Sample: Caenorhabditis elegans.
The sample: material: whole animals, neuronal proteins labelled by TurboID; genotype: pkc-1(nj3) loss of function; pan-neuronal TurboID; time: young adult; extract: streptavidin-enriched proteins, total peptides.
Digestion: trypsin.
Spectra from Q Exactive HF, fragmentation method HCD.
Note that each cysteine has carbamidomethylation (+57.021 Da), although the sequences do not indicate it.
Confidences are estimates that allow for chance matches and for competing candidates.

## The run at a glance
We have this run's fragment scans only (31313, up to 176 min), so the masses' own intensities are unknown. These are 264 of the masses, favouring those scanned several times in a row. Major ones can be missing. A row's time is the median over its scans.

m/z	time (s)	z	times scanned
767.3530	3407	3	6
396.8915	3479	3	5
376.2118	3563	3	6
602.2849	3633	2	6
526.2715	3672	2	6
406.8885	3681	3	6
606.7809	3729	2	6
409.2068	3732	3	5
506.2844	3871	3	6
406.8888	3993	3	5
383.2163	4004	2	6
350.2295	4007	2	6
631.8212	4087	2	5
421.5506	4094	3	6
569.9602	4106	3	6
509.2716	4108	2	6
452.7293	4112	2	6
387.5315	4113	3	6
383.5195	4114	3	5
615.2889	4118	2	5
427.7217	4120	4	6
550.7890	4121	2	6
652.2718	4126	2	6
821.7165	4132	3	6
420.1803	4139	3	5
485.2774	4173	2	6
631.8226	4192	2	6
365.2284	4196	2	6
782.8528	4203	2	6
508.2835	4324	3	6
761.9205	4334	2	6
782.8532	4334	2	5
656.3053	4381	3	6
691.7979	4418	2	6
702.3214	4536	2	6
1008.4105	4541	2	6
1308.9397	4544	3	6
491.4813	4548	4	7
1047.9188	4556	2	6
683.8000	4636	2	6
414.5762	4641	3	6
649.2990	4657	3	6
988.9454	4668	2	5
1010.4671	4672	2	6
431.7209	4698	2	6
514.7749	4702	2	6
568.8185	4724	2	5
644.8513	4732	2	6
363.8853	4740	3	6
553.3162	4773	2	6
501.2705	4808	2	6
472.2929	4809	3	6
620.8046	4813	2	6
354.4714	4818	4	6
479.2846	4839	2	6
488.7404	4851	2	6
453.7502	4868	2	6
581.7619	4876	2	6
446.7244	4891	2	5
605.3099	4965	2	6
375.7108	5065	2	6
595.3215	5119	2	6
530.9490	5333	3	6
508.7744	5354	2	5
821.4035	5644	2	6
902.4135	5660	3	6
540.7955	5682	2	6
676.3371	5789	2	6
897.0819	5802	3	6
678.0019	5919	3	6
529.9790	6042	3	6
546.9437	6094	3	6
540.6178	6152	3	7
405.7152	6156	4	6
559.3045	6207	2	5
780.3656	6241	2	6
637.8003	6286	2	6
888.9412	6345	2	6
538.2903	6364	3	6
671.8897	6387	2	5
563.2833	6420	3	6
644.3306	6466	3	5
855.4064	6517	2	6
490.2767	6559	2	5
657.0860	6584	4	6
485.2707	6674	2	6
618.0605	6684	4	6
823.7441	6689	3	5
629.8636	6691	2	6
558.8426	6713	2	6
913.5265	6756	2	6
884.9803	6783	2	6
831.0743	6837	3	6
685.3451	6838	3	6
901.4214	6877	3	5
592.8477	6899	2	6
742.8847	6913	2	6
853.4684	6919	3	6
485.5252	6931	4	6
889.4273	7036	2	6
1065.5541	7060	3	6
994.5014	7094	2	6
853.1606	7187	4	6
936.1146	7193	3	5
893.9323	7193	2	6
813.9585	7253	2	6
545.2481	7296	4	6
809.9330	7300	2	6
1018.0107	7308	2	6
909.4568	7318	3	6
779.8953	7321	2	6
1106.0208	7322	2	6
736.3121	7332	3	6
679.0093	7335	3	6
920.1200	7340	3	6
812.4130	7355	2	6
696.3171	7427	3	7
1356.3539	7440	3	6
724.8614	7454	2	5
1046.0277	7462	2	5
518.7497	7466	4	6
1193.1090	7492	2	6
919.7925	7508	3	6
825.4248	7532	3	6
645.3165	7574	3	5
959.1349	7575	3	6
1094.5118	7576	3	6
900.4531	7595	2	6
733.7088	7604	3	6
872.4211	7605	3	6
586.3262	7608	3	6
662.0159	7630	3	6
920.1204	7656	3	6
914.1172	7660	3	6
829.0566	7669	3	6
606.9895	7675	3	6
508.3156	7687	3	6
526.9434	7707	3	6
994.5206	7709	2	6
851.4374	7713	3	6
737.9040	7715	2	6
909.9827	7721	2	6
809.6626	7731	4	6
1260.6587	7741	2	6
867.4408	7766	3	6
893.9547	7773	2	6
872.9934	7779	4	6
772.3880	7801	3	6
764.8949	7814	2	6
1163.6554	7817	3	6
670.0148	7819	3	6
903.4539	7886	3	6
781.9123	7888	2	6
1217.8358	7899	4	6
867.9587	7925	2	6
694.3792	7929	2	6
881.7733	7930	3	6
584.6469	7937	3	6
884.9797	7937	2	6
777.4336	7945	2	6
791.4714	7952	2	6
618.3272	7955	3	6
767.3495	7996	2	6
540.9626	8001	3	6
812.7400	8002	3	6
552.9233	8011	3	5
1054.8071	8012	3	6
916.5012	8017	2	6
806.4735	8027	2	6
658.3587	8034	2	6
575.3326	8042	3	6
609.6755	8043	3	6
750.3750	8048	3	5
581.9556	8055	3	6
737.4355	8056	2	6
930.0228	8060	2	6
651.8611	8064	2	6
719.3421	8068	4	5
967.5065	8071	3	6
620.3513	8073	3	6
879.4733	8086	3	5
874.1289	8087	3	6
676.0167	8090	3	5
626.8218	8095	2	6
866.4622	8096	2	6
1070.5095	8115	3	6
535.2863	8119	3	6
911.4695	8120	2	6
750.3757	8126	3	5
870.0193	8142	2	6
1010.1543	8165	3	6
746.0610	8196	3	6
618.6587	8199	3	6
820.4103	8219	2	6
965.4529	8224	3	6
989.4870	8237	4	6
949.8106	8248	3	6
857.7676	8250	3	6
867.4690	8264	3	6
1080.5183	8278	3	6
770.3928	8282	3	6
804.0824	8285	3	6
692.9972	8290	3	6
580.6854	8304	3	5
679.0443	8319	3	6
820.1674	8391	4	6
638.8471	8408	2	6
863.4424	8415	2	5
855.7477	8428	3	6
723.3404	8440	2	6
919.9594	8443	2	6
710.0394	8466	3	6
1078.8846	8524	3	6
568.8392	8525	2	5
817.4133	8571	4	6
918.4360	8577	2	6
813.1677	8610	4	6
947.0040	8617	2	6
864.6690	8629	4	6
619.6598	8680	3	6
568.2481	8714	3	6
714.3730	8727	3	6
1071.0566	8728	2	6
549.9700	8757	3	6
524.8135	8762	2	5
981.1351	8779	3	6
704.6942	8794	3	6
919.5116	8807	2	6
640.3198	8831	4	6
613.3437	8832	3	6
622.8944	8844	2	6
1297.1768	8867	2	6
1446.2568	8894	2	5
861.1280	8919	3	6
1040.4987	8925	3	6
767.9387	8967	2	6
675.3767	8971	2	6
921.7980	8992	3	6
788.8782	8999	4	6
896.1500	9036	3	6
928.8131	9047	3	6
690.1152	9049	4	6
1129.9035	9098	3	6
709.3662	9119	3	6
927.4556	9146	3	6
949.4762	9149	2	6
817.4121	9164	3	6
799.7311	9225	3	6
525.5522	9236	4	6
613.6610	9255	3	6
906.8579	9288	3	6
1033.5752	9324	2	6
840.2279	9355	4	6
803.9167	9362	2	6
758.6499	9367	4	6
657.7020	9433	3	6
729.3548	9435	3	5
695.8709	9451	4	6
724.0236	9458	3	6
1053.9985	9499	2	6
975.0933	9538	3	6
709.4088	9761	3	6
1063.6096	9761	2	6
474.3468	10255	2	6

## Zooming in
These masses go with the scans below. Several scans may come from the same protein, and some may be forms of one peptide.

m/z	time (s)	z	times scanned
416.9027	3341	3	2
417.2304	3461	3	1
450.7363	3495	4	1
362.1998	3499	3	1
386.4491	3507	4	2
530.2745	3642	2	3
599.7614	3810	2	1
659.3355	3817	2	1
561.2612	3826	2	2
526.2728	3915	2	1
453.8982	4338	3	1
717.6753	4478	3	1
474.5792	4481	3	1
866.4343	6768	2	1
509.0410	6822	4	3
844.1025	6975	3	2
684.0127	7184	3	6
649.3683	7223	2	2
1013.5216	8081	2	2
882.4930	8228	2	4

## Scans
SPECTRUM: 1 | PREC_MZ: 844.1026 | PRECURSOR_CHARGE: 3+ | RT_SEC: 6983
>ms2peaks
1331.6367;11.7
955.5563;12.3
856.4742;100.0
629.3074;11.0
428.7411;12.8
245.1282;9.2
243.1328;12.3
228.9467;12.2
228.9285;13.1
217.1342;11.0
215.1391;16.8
Sequence: ELETASLKDTENPFVPGDIVEVK, tentative
From: Transcription elongation factor SPT5 (spt-5, Q21338), if the peptide is right
Assignments: [(856.4742, "y(8)"), (215.1391, "a(2)"), (428.7411, "y(8)++"), (243.1328, "b(2)"), (1331.6367, "b(12)"), (217.1342, "internal PF-CO"), (245.1282, "internal PF")]

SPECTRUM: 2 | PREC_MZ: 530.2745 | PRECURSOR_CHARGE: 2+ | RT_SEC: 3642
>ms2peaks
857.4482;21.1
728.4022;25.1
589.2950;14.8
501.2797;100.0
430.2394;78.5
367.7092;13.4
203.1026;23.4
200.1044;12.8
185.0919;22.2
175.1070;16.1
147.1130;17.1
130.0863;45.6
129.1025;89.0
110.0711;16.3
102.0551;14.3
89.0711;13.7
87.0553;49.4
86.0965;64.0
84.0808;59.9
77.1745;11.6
Sequence: TTENIAPTGR, good
From: Putative actin-binding protein UNC-115 (unc-115, O77133)
Assignments: [(501.2797, "y(5)"), (430.2394, "y(4)"), (86.0965, "imm. L/I"), (87.0553, "imm. N"), (728.4022, "y(7)"), (203.1026, "b(2)"), (185.0919, "b(2)-H2O"), (857.4482, "y(8)"), (175.1070, "a(2)"), (102.0551, "imm. E")]

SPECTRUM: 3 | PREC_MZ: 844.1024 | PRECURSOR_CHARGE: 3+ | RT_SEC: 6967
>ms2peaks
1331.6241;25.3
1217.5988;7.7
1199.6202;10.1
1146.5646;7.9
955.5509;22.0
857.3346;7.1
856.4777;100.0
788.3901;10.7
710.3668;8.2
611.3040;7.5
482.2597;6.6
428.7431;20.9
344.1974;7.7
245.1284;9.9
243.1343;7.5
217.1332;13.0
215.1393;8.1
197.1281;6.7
Sequence: ELETASLKDTENPFVPGDIVEVK, tentative
From: Transcription elongation factor SPT5 (spt-5, Q21338), if the peptide is right
Assignments: [(856.4777, "y(8)"), (1331.6241, "b(12)"), (955.5509, "y(9)"), (428.7431, "y(8)++"), (217.1332, "internal PF-CO"), (788.3901, "b(14)++"), (245.1284, "internal PF"), (215.1393, "a(2)"), (344.1974, "internal PFV"), (1217.5988, "b(11)"), (243.1343, "b(2)"), (611.3040, "internal PGDIVE"), (197.1281, "internal VP"), (482.2597, "internal PGDIV")]

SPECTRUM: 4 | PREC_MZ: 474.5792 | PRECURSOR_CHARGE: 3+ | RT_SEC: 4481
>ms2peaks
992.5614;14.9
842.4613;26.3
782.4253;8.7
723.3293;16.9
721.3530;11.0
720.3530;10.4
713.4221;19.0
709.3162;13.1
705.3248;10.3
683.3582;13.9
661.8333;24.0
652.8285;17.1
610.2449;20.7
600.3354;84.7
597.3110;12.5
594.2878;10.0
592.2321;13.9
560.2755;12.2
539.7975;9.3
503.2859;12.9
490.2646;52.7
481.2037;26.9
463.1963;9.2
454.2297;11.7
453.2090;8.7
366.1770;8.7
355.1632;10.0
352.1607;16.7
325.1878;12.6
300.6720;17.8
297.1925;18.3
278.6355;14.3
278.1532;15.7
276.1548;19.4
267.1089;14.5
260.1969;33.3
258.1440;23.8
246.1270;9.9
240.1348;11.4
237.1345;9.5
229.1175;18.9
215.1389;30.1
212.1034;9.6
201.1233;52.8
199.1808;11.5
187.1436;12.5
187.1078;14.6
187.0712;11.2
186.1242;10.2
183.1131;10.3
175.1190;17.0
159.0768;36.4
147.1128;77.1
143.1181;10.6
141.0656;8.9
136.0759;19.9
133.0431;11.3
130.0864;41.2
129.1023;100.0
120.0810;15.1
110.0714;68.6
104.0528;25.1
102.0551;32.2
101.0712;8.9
Sequence: VEDVHELPGGIEK, firm
From: Protein arginine N-methyltransferase 1 (prmt-1, Q9U2X0)
Assignments: [(129.1023, "y(1)-H2O"), (600.3354, "y(6)"), (147.1128, "y(1)"), (110.0714, "imm. H"), (201.1233, "a(2)"), (490.2646, "y(9)++"), (130.0864, "y(1)-NH3"), (102.0551, "imm. E"), (481.2037, "internal EDVH"), (842.4613, "y(8)"), (661.8333, "y(12)++"), (258.1440, "y(2)-H2O"), (276.1548, "y(2)"), (713.4221, "y(7)"), (229.1175, "b(2)"), (300.6720, "y(6)++"), (652.8285, "y(12)-H2O++"), (352.1607, "internal DVH"), (267.1089, "internal HE"), (709.3162, "b(6)"), (503.2859, "y(5)"), (325.1878, "internal LPGG"), (597.3110, "y(11)++"), (454.2297, "internal PGGIE"), (355.1632, "b(6)++"), (212.1034, "internal PGG"), (237.1345, "internal VH"), (539.7975, "y(10)++"), (366.1770, "internal VHE")]

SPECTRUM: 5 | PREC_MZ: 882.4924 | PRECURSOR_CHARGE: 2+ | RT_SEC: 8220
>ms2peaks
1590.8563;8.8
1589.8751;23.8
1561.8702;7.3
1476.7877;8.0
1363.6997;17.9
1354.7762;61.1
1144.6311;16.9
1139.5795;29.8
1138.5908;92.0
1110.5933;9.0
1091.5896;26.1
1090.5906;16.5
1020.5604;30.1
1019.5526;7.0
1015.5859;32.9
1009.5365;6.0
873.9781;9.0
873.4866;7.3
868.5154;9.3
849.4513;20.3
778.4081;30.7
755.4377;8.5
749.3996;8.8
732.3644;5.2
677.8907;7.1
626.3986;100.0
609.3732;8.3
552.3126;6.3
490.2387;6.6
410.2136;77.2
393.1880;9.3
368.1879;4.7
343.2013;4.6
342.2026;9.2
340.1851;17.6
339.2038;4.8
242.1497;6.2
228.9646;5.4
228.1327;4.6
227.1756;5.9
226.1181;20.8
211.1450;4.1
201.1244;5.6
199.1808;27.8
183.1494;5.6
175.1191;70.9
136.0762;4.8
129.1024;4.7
Sequence: VN[-17.0265]GRPLEFLEPQILR, fair
From: Small ribosomal subunit protein uS9 (rps-16, Q22054), if the peptide is right
Assignments: [(626.3986, "y(5)"), (1138.5908, "b(10)"), (410.2136, "b(4)"), (175.1191, "y(1)"), (1354.7762, "y(11)"), (1015.5859, "y(8)"), (199.1808, "internal IL-CO"), (1589.8751, "b(14)"), (226.1181, "a(3)"), (1363.6997, "b(12)"), (340.1851, "internal PLE"), (1144.6311, "y(9)"), (868.5154, "y(7)"), (393.1880, "b(4)-NH3"), (873.9781, "p-NH3++"), (1110.5933, "a(10)"), (749.3996, "b(7)"), (755.4377, "y(6)"), (609.3732, "y(5)-NH3"), (1476.7877, "b(13)"), (873.4866, "p-H2O++"), (1561.8702, "a(14)"), (677.8907, "y(11)++"), (490.2387, "b(5)-NH3"), (242.1497, "internal QI"), (1009.5365, "b(9)"), (227.1756, "internal IL"), (183.1494, "internal PL-CO"), (732.3644, "b(7)-NH3"), (339.2038, "internal PQI"), (211.1450, "internal PL")]

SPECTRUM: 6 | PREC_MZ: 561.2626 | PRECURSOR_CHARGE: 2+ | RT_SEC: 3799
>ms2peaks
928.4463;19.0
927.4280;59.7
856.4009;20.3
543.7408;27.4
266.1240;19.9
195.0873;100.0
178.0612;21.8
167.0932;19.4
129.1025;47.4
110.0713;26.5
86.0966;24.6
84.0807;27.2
Sequence: GHAYSITGCR, tentative
From: Calpain clp-1 (clp-1, P34308), if the peptide is right
Assignments: [(195.0873, "b(2)"), (927.4280, "y(8)"), (110.0713, "imm. H"), (86.0966, "imm. L/I"), (856.4009, "y(7)"), (266.1240, "b(3)"), (167.0932, "a(2)")]

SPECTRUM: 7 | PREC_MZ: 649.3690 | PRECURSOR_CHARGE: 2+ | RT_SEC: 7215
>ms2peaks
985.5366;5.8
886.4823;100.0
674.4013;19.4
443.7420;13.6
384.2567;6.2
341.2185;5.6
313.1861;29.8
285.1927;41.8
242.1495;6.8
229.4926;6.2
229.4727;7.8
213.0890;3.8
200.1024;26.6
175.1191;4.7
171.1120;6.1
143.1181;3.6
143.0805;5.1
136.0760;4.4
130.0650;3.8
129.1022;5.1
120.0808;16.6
Sequence: AAGLVPDLLICR, firm
From: CTP synthase (ctps-1, A0A8S4QD99)
Assignments: [(886.4823, "y(7)"), (285.1927, "a(4)"), (313.1861, "b(4)"), (200.1024, "b(3)"), (674.4013, "y(5)"), (443.7420, "y(7)++"), (242.1495, "internal AGL"), (171.1120, "internal GL"), (985.5366, "y(8)"), (341.2185, "internal AGLV"), (143.0805, "b(2)"), (175.1191, "y(1)"), (143.1181, "internal GL-CO")]

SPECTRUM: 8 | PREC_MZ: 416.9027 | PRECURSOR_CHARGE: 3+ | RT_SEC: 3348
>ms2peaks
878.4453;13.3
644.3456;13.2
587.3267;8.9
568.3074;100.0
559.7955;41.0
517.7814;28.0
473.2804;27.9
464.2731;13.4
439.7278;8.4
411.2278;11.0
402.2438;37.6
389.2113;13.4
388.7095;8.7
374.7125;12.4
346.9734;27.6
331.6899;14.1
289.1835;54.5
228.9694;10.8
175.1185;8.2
Sequence: ITRPHGNAGAVR, firm
From: Large ribosomal subunit protein eL33 (rpl-35A, P49180)
Assignments: [(568.3074, "y(11)++"), (559.7955, "y(11)-NH3++"), (402.2438, "y(4)"), (517.7814, "y(10)++"), (473.2804, "y(5)"), (331.6899, "b(6)++"), (878.4453, "y(9)"), (644.3456, "y(7)"), (411.2278, "p-NH3+++"), (587.3267, "y(6)"), (388.7095, "b(7)++"), (439.7278, "y(9)++"), (175.1185, "y(1)")]

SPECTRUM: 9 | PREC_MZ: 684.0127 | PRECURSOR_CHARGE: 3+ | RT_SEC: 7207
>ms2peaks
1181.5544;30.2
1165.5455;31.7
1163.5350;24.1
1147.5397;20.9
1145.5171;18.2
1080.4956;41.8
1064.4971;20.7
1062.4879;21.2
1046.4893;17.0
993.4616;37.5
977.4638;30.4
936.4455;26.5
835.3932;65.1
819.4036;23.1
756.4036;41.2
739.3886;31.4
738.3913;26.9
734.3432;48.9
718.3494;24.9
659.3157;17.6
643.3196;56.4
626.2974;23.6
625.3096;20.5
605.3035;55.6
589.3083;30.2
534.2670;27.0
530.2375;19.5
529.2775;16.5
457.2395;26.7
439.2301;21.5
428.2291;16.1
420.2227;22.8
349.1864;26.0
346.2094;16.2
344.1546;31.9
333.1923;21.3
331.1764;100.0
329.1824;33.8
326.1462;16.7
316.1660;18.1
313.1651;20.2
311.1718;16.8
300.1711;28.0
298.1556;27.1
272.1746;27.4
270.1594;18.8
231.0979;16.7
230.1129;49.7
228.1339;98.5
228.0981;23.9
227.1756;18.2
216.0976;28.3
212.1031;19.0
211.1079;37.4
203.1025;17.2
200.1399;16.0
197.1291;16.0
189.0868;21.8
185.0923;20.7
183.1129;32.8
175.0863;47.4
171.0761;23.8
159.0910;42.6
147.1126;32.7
Sequence: unidentified

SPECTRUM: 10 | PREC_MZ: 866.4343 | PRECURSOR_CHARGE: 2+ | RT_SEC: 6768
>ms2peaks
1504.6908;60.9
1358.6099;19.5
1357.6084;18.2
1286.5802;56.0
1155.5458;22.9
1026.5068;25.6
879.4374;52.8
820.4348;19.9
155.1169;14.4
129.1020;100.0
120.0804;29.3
Sequence: KVFAMEFSNMALTSR, good
From: Protein arginine N-methyltransferase 1 (prmt-1, Q9U2X0)
Assignments: [(1504.6908, "y(13)"), (1286.5802, "y(11)"), (879.4374, "y(8)"), (120.0804, "imm. F"), (1026.5068, "y(9)"), (1155.5458, "y(10)"), (1358.6099, "y(12) isotope"), (1357.6084, "y(12)")]

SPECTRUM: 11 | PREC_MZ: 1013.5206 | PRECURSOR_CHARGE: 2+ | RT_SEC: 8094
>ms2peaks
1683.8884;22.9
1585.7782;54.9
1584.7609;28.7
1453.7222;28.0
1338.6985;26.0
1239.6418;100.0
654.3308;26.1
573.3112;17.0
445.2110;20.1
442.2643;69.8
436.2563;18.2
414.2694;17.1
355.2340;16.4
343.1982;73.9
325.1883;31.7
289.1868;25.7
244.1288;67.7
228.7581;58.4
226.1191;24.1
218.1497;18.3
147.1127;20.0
Sequence: DKVVMDVGSGTGILSMFAAK, firm
From: Protein arginine N-methyltransferase 1 (prmt-1, Q9U2X0)
Assignments: [(1239.6418, "y(13)"), (343.1982, "b(3)"), (442.2643, "b(4)"), (244.1288, "b(2)"), (325.1883, "b(3)-H2O"), (1584.7609, "y(16)"), (1453.7222, "y(15)"), (654.3308, "y(6)"), (1338.6985, "y(14)"), (289.1868, "y(3)"), (226.1191, "b(2)-H2O"), (445.2110, "internal VVMD"), (147.1127, "y(1)"), (218.1497, "y(2)"), (436.2563, "y(4)"), (414.2694, "a(4)"), (573.3112, "b(5)")]

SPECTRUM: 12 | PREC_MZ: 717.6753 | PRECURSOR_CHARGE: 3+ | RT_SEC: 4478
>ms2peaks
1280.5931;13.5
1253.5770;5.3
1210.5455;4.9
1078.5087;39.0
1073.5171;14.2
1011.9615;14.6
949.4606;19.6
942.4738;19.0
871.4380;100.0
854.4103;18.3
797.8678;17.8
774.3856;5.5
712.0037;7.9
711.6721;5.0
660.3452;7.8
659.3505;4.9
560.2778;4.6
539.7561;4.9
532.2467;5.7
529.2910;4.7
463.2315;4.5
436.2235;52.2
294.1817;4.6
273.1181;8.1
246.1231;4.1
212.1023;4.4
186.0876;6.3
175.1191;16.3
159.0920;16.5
Sequence: KGEEITGSFEMAPNKNNER, firm
From: Protein arginine N-methyltransferase 1 (prmt-1, Q9U2X0)
Assignments: [(871.4380, "y(7)"), (436.2235, "y(7)++"), (1078.5087, "b(10)"), (949.4606, "b(9)"), (942.4738, "y(8)"), (854.4103, "y(15)++"), (797.8678, "y(14)++"), (175.1191, "y(1)"), (1011.9615, "y(18)++"), (1073.5171, "y(9)"), (1280.5931, "b(12)"), (712.0037, "p-NH3+++"), (660.3452, "y(5)"), (532.2467, "y(4)"), (774.3856, "y(6)"), (711.6721, "p-H2O+++"), (539.7561, "b(10)++"), (463.2315, "y(8)-NH3++"), (212.1023, "internal PN")]

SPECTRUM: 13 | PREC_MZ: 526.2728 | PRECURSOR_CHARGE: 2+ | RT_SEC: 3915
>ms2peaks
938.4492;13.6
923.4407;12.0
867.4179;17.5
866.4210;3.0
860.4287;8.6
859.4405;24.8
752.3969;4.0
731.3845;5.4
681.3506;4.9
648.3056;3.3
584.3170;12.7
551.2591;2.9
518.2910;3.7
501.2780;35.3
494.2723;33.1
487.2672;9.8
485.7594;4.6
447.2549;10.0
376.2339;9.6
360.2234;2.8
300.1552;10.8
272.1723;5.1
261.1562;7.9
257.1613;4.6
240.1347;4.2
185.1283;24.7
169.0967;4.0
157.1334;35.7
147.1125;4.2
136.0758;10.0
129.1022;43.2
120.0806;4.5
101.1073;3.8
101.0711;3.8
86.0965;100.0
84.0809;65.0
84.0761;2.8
Sequence: IADAYASVNK, firm
From: CTP synthase (ctps-1, A0A8S4QD99)
Assignments: [(86.0965, "imm. L/I"), (84.0809, "imm. K-NH3"), (129.1022, "y(1)-H2O"), (157.1334, "a(2)"), (185.1283, "b(2)"), (867.4179, "y(8)"), (938.4492, "y(9)"), (300.1552, "b(3)"), (136.0758, "imm. Y"), (447.2549, "y(4)"), (261.1562, "y(2)"), (681.3506, "y(6)"), (147.1125, "y(1)"), (752.3969, "y(7)"), (101.1073, "imm. K"), (518.2910, "y(5)"), (360.2234, "y(3)")]

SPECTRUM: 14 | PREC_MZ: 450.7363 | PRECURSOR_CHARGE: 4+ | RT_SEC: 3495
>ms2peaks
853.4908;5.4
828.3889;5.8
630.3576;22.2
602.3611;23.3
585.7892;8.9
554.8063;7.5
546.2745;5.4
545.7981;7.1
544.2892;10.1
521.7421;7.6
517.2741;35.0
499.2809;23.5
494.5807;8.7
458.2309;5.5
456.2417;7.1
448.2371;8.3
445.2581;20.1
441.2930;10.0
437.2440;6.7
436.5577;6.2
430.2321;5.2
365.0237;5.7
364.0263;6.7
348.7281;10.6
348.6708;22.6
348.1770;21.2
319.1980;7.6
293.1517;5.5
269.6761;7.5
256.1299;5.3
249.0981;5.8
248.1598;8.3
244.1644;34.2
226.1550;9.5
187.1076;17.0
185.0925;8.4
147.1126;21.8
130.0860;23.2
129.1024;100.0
Sequence: TRATSIKDVDQHEATK, firm
From: Small ribosomal subunit protein eS19 (rps-19, O18650)
Assignments: [(129.1024, "y(1)-H2O"), (517.2741, "b(5)"), (602.3611, "a(6)"), (130.0860, "y(1)-NH3"), (348.6708, "y(6)-NH3++"), (630.3576, "b(6)"), (147.1126, "y(1)"), (348.1770, "y(6)-H2O++"), (544.2892, "b(10)++"), (585.7892, "y(10)++"), (494.5807, "b(13)+++"), (448.2371, "y(4)"), (248.1598, "y(2)"), (319.1980, "y(3)"), (521.7421, "y(9)++"), (437.2440, "b(8)++"), (828.3889, "y(7)"), (293.1517, "y(5)++"), (430.2321, "y(4)-H2O")]

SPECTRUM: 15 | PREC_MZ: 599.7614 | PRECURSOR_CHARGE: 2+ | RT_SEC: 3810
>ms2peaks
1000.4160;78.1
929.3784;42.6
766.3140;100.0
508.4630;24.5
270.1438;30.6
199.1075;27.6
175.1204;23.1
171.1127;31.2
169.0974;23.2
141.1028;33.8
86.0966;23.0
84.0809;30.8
Sequence: TPAYGSMDNSR, good
From: Transcription elongation factor SPT5 (spt-5, Q21338)
Assignments: [(766.3140, "y(7)"), (1000.4160, "y(9)"), (929.3784, "y(8)"), (141.1028, "internal PA-CO"), (171.1127, "a(2)"), (270.1438, "b(3)"), (199.1075, "b(2)"), (169.0974, "internal PA"), (175.1204, "y(1)")]

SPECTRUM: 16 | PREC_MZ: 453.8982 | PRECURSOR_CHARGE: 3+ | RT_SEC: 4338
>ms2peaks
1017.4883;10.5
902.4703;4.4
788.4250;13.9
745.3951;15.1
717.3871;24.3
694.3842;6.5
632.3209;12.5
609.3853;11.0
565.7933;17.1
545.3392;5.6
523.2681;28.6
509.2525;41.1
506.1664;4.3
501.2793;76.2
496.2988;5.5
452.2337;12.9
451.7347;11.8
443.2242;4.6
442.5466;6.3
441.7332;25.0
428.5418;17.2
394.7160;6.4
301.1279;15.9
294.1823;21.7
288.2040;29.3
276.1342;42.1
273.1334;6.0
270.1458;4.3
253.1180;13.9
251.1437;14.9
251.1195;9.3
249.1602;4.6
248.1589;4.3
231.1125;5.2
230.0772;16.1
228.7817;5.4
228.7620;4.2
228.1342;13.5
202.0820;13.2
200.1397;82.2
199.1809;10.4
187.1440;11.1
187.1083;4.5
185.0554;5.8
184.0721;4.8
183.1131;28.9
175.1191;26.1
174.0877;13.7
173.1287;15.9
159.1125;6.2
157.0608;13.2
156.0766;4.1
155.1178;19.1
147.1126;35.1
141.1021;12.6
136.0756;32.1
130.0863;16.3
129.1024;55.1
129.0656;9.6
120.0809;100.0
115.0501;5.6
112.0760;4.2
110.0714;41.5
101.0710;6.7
Sequence: NSIYHNSHLFK, firm
From: Protein arginine N-methyltransferase 1 (prmt-1, Q9U2X0)
Assignments: [(120.0809, "imm. F"), (129.1024, "y(1)-H2O"), (110.0714, "imm. H"), (147.1126, "y(1)"), (136.0756, "imm. Y"), (523.2681, "y(8)++"), (441.7332, "y(7)++"), (294.1823, "y(2)"), (130.0863, "y(1)-NH3"), (745.3951, "y(6)"), (174.0877, "a(2)"), (202.0820, "b(2)"), (185.0554, "b(2)-NH3"), (184.0721, "b(2)-H2O")]

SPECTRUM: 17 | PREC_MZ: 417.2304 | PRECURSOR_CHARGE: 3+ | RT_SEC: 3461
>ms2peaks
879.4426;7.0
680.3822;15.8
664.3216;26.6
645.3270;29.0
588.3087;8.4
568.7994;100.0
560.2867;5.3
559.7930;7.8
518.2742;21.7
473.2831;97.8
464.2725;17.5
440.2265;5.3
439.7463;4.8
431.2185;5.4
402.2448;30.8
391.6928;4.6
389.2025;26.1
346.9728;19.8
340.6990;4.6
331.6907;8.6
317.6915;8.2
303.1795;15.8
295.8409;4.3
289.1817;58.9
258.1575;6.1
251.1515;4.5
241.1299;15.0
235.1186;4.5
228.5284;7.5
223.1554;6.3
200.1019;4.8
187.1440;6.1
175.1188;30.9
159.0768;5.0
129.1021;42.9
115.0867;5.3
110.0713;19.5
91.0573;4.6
Relative to scan 8, the neutral mass is about 0.98 Da heavier. Recurring here: scan 8's b(6)++, y(1), y(4) and y(5). Moved by the same mass, divided by the ion's charge: scan 8's b(7)++ to 389.2025, y(6) to 588.3087, y(7) to 645.3270, y(9) to 879.4426, y(9)++ to 440.2265.
Sequence: ITRPHGN[+0.9840]AGAVR, firm
From: Large ribosomal subunit protein eL33 (rpl-35A, P49180)
Assignments: [(568.7994, "y(11)++"), (473.2831, "y(5)"), (175.1188, "y(1)"), (402.2448, "y(4)"), (645.3270, "y(7)"), (389.2025, "b(7)++"), (518.2742, "y(10)++"), (110.0713, "imm. H"), (303.1795, "b(5)++"), (331.6907, "b(6)++"), (588.3087, "y(6)"), (559.7930, "y(11)-H2O++"), (879.4426, "y(9)"), (187.1440, "a(2)"), (258.1575, "internal TR"), (560.2867, "y(11)-NH3++"), (440.2265, "y(9)++"), (200.1019, "internal AGA"), (235.1186, "internal PH")]

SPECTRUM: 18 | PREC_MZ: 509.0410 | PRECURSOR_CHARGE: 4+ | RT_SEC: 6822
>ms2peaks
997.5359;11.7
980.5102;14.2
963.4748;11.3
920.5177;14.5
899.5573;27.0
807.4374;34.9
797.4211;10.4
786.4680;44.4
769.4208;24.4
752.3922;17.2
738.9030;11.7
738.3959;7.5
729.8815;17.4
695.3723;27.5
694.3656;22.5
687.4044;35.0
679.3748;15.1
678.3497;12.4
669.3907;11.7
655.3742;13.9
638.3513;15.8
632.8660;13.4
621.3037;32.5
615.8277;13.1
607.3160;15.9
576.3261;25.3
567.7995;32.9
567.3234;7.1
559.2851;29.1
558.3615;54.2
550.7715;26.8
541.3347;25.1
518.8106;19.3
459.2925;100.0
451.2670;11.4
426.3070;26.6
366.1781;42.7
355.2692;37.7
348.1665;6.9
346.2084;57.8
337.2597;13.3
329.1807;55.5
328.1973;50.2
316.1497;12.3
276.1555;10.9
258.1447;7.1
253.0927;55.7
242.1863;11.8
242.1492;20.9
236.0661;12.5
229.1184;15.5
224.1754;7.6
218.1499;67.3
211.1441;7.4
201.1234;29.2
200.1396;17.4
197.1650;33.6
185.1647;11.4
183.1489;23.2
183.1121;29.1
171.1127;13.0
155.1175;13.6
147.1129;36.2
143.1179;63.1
Sequence: KIIADNNLDHIVEVIQAK, firm
From: Protein arginine N-methyltransferase 1 (prmt-1, Q9U2X0)
Assignments: [(459.2925, "y(4)"), (218.1499, "y(2)"), (346.2084, "y(3)"), (253.0927, "internal DH"), (329.1807, "y(3)-NH3"), (558.3615, "y(5)"), (328.1973, "y(3)-H2O"), (786.4680, "y(7)"), (366.1781, "internal LDH"), (355.2692, "b(3)"), (147.1129, "y(1)"), (687.4044, "y(6)"), (567.7995, "b(10)++"), (201.1234, "y(2)-NH3"), (559.2851, "b(10)-NH3++"), (899.5573, "y(8)"), (426.3070, "b(4)"), (576.3261, "y(10)++"), (541.3347, "b(5)"), (769.4208, "b(7)"), (242.1492, "internal IQ"), (518.8106, "y(9)++"), (200.1396, "y(2)-H2O"), (729.8815, "b(13)-NH3++"), (752.3922, "b(7)-NH3"), (638.3513, "b(6)-NH3"), (229.1184, "internal LD"), (980.5102, "b(9)-NH3"), (655.3742, "b(6)"), (632.8660, "y(11)++"), (337.2597, "b(3)-H2O"), (615.8277, "b(11)-NH3++"), (242.1863, "b(2)"), (669.3907, "y(6)-H2O"), (997.5359, "b(9)"), (738.9030, "b(13)++ isotope"), (224.1754, "b(2)-H2O"), (738.3959, "b(13)++"), (567.3234, "y(10)-H2O++")]

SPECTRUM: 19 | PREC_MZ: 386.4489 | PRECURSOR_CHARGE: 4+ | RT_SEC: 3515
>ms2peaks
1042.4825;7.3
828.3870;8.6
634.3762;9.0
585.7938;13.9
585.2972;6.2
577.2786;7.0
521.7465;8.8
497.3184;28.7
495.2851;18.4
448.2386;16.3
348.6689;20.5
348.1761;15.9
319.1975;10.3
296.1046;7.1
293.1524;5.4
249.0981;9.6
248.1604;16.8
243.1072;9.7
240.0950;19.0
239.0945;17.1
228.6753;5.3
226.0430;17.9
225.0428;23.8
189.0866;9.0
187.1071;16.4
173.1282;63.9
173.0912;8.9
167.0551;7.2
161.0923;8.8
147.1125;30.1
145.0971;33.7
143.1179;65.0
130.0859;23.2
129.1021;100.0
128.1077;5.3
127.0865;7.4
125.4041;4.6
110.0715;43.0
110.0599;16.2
Against scan 14, the neutral mass is about 257.15 Da lighter. Recurring here: scan 14's y(1), y(2), y(3), y(4), y(5)++, y(7), y(9)++ and y(10)++.
Sequence: ATSIKDVDQHEATK, firm
From: Small ribosomal subunit protein eS19 (rps-19, O18650)
Assignments: [(129.1021, "y(1)-H2O"), (110.0715, "imm. H"), (145.0971, "a(2)"), (147.1125, "y(1)"), (130.0859, "y(1)-NH3"), (348.6689, "y(6)-NH3++"), (248.1604, "y(2)"), (448.2386, "y(4)"), (348.1761, "y(6)-H2O++"), (585.7938, "y(10)++"), (319.1975, "y(3)"), (173.0912, "b(2)"), (521.7465, "y(9)++"), (828.3870, "y(7)"), (1042.4825, "y(9)"), (577.2786, "y(10)-NH3++"), (585.2972, "y(5)"), (293.1524, "y(5)++")]

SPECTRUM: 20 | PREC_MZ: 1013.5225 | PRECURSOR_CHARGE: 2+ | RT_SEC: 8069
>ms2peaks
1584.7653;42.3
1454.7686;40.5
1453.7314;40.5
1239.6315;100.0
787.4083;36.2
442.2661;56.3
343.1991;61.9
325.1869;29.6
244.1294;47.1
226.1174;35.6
Same precursor as scan 11 and at about the same time. Recurring here: scan 11's b(2), b(3), b(4), y(13), y(15) and y(16).
Sequence: DKVVMDVGSGTGILSMFAAK, good
From: Protein arginine N-methyltransferase 1 (prmt-1, Q9U2X0)
Assignments: [(1239.6315, "y(13)"), (343.1991, "b(3)"), (442.2661, "b(4)"), (244.1294, "b(2)"), (1584.7653, "y(16)"), (1453.7314, "y(15)"), (787.4083, "b(7)"), (226.1174, "b(2)-H2O"), (325.1869, "b(3)-H2O")]

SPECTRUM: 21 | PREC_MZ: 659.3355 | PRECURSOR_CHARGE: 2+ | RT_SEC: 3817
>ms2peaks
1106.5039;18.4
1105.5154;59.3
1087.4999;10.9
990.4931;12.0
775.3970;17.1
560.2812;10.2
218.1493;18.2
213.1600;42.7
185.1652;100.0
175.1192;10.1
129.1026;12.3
Sequence: VLDSQNNSIEAK, good
From: Transcription elongation factor SPT5 (spt-5, Q21338)
Assignments: [(185.1652, "a(2)"), (1105.5154, "y(10)"), (213.1600, "b(2)"), (218.1493, "y(2)"), (775.3970, "y(7)"), (129.1026, "y(1)-H2O"), (990.4931, "y(9)"), (1087.4999, "y(10)-H2O")]

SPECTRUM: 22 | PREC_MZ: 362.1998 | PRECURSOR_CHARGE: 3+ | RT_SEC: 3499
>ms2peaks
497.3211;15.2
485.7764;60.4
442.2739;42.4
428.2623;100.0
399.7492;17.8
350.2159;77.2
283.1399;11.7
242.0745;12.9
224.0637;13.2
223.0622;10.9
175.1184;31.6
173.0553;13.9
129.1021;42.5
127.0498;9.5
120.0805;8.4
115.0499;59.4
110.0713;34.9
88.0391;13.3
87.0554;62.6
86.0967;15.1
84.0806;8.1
Sequence: GGDGVTRPAVR, firm
From: CTP synthase (ctps-1, A0A8S4QD99)
Assignments: [(428.2623, "y(8)++"), (350.2159, "y(6)++"), (87.0554, "a(2)"), (485.7764, "y(9)++"), (115.0499, "b(2)"), (442.2739, "y(4)"), (175.1184, "y(1)"), (399.7492, "y(7)++"), (173.0553, "internal GD"), (88.0391, "imm. D")]

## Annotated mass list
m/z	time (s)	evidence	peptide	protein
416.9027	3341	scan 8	ITRPHGNAGAVR	rpl-35A
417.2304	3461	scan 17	ITRPHGN[+0.9840]AGAVR	rpl-35A
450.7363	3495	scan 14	TRATSIKDVDQHEATK	rps-19
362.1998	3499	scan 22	GGDGVTRPAVR	ctps-1
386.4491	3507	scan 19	ATSIKDVDQHEATK	rps-19
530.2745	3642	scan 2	TTENIAPTGR	unc-115
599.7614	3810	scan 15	TPAYGSMDNSR	spt-5
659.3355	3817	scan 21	VLDSQNNSIEAK	spt-5
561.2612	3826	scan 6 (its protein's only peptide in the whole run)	GHAYSITGCR (uncertain)	clp-1, if the peptide is right (rests on one peptide)
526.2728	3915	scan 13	IADAYASVNK	ctps-1
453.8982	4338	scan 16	NSIYHNSHLFK	prmt-1
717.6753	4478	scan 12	KGEEITGSFEMAPNKNNER	prmt-1
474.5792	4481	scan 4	VEDVHELPGGIEK	prmt-1
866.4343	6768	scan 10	KVFAMEFSNMALTSR	prmt-1
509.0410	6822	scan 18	KIIADNNLDHIVEVIQAK	prmt-1
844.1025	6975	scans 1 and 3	ELETASLKDTENPFVPGDIVEVK (uncertain)	spt-5, if the peptide is right
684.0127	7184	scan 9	not assigned	-
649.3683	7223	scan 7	AAGLVPDLLICR	ctps-1
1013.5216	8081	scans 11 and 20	DKVVMDVGSGTGILSMFAAK	prmt-1
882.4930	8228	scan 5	VN[-17.0265]GRPLEFLEPQILR (uncertain)	rps-16, if the peptide is right

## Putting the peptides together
- Scans 4, 10, 11, 12, 16, 18 and 20: 6 peptides of Protein arginine N-methyltransferase 1 (prmt-1, Q9U2X0). These scans cover residues 52-82, 87-132 and 304-322 of its 348 residues.
- Scans 7, 13 and 22: 3 peptides of CTP synthase (ctps-1, A0A8S4QD99). These scans cover residues 230-241, 339-348 and 576-586 of its 690 residues.
- Scans 14 and 19: 2 peptides of Small ribosomal subunit protein eS19 (rps-19, O18650). These scans cover residues 2-17 of its 146 residues.
- Scans 15 and 21: 2 peptides of Transcription elongation factor SPT5 (spt-5, Q21338). These scans cover residues 588-599 and 899-909 of its 1208 residues. Scans 1 and 3 may belong here too.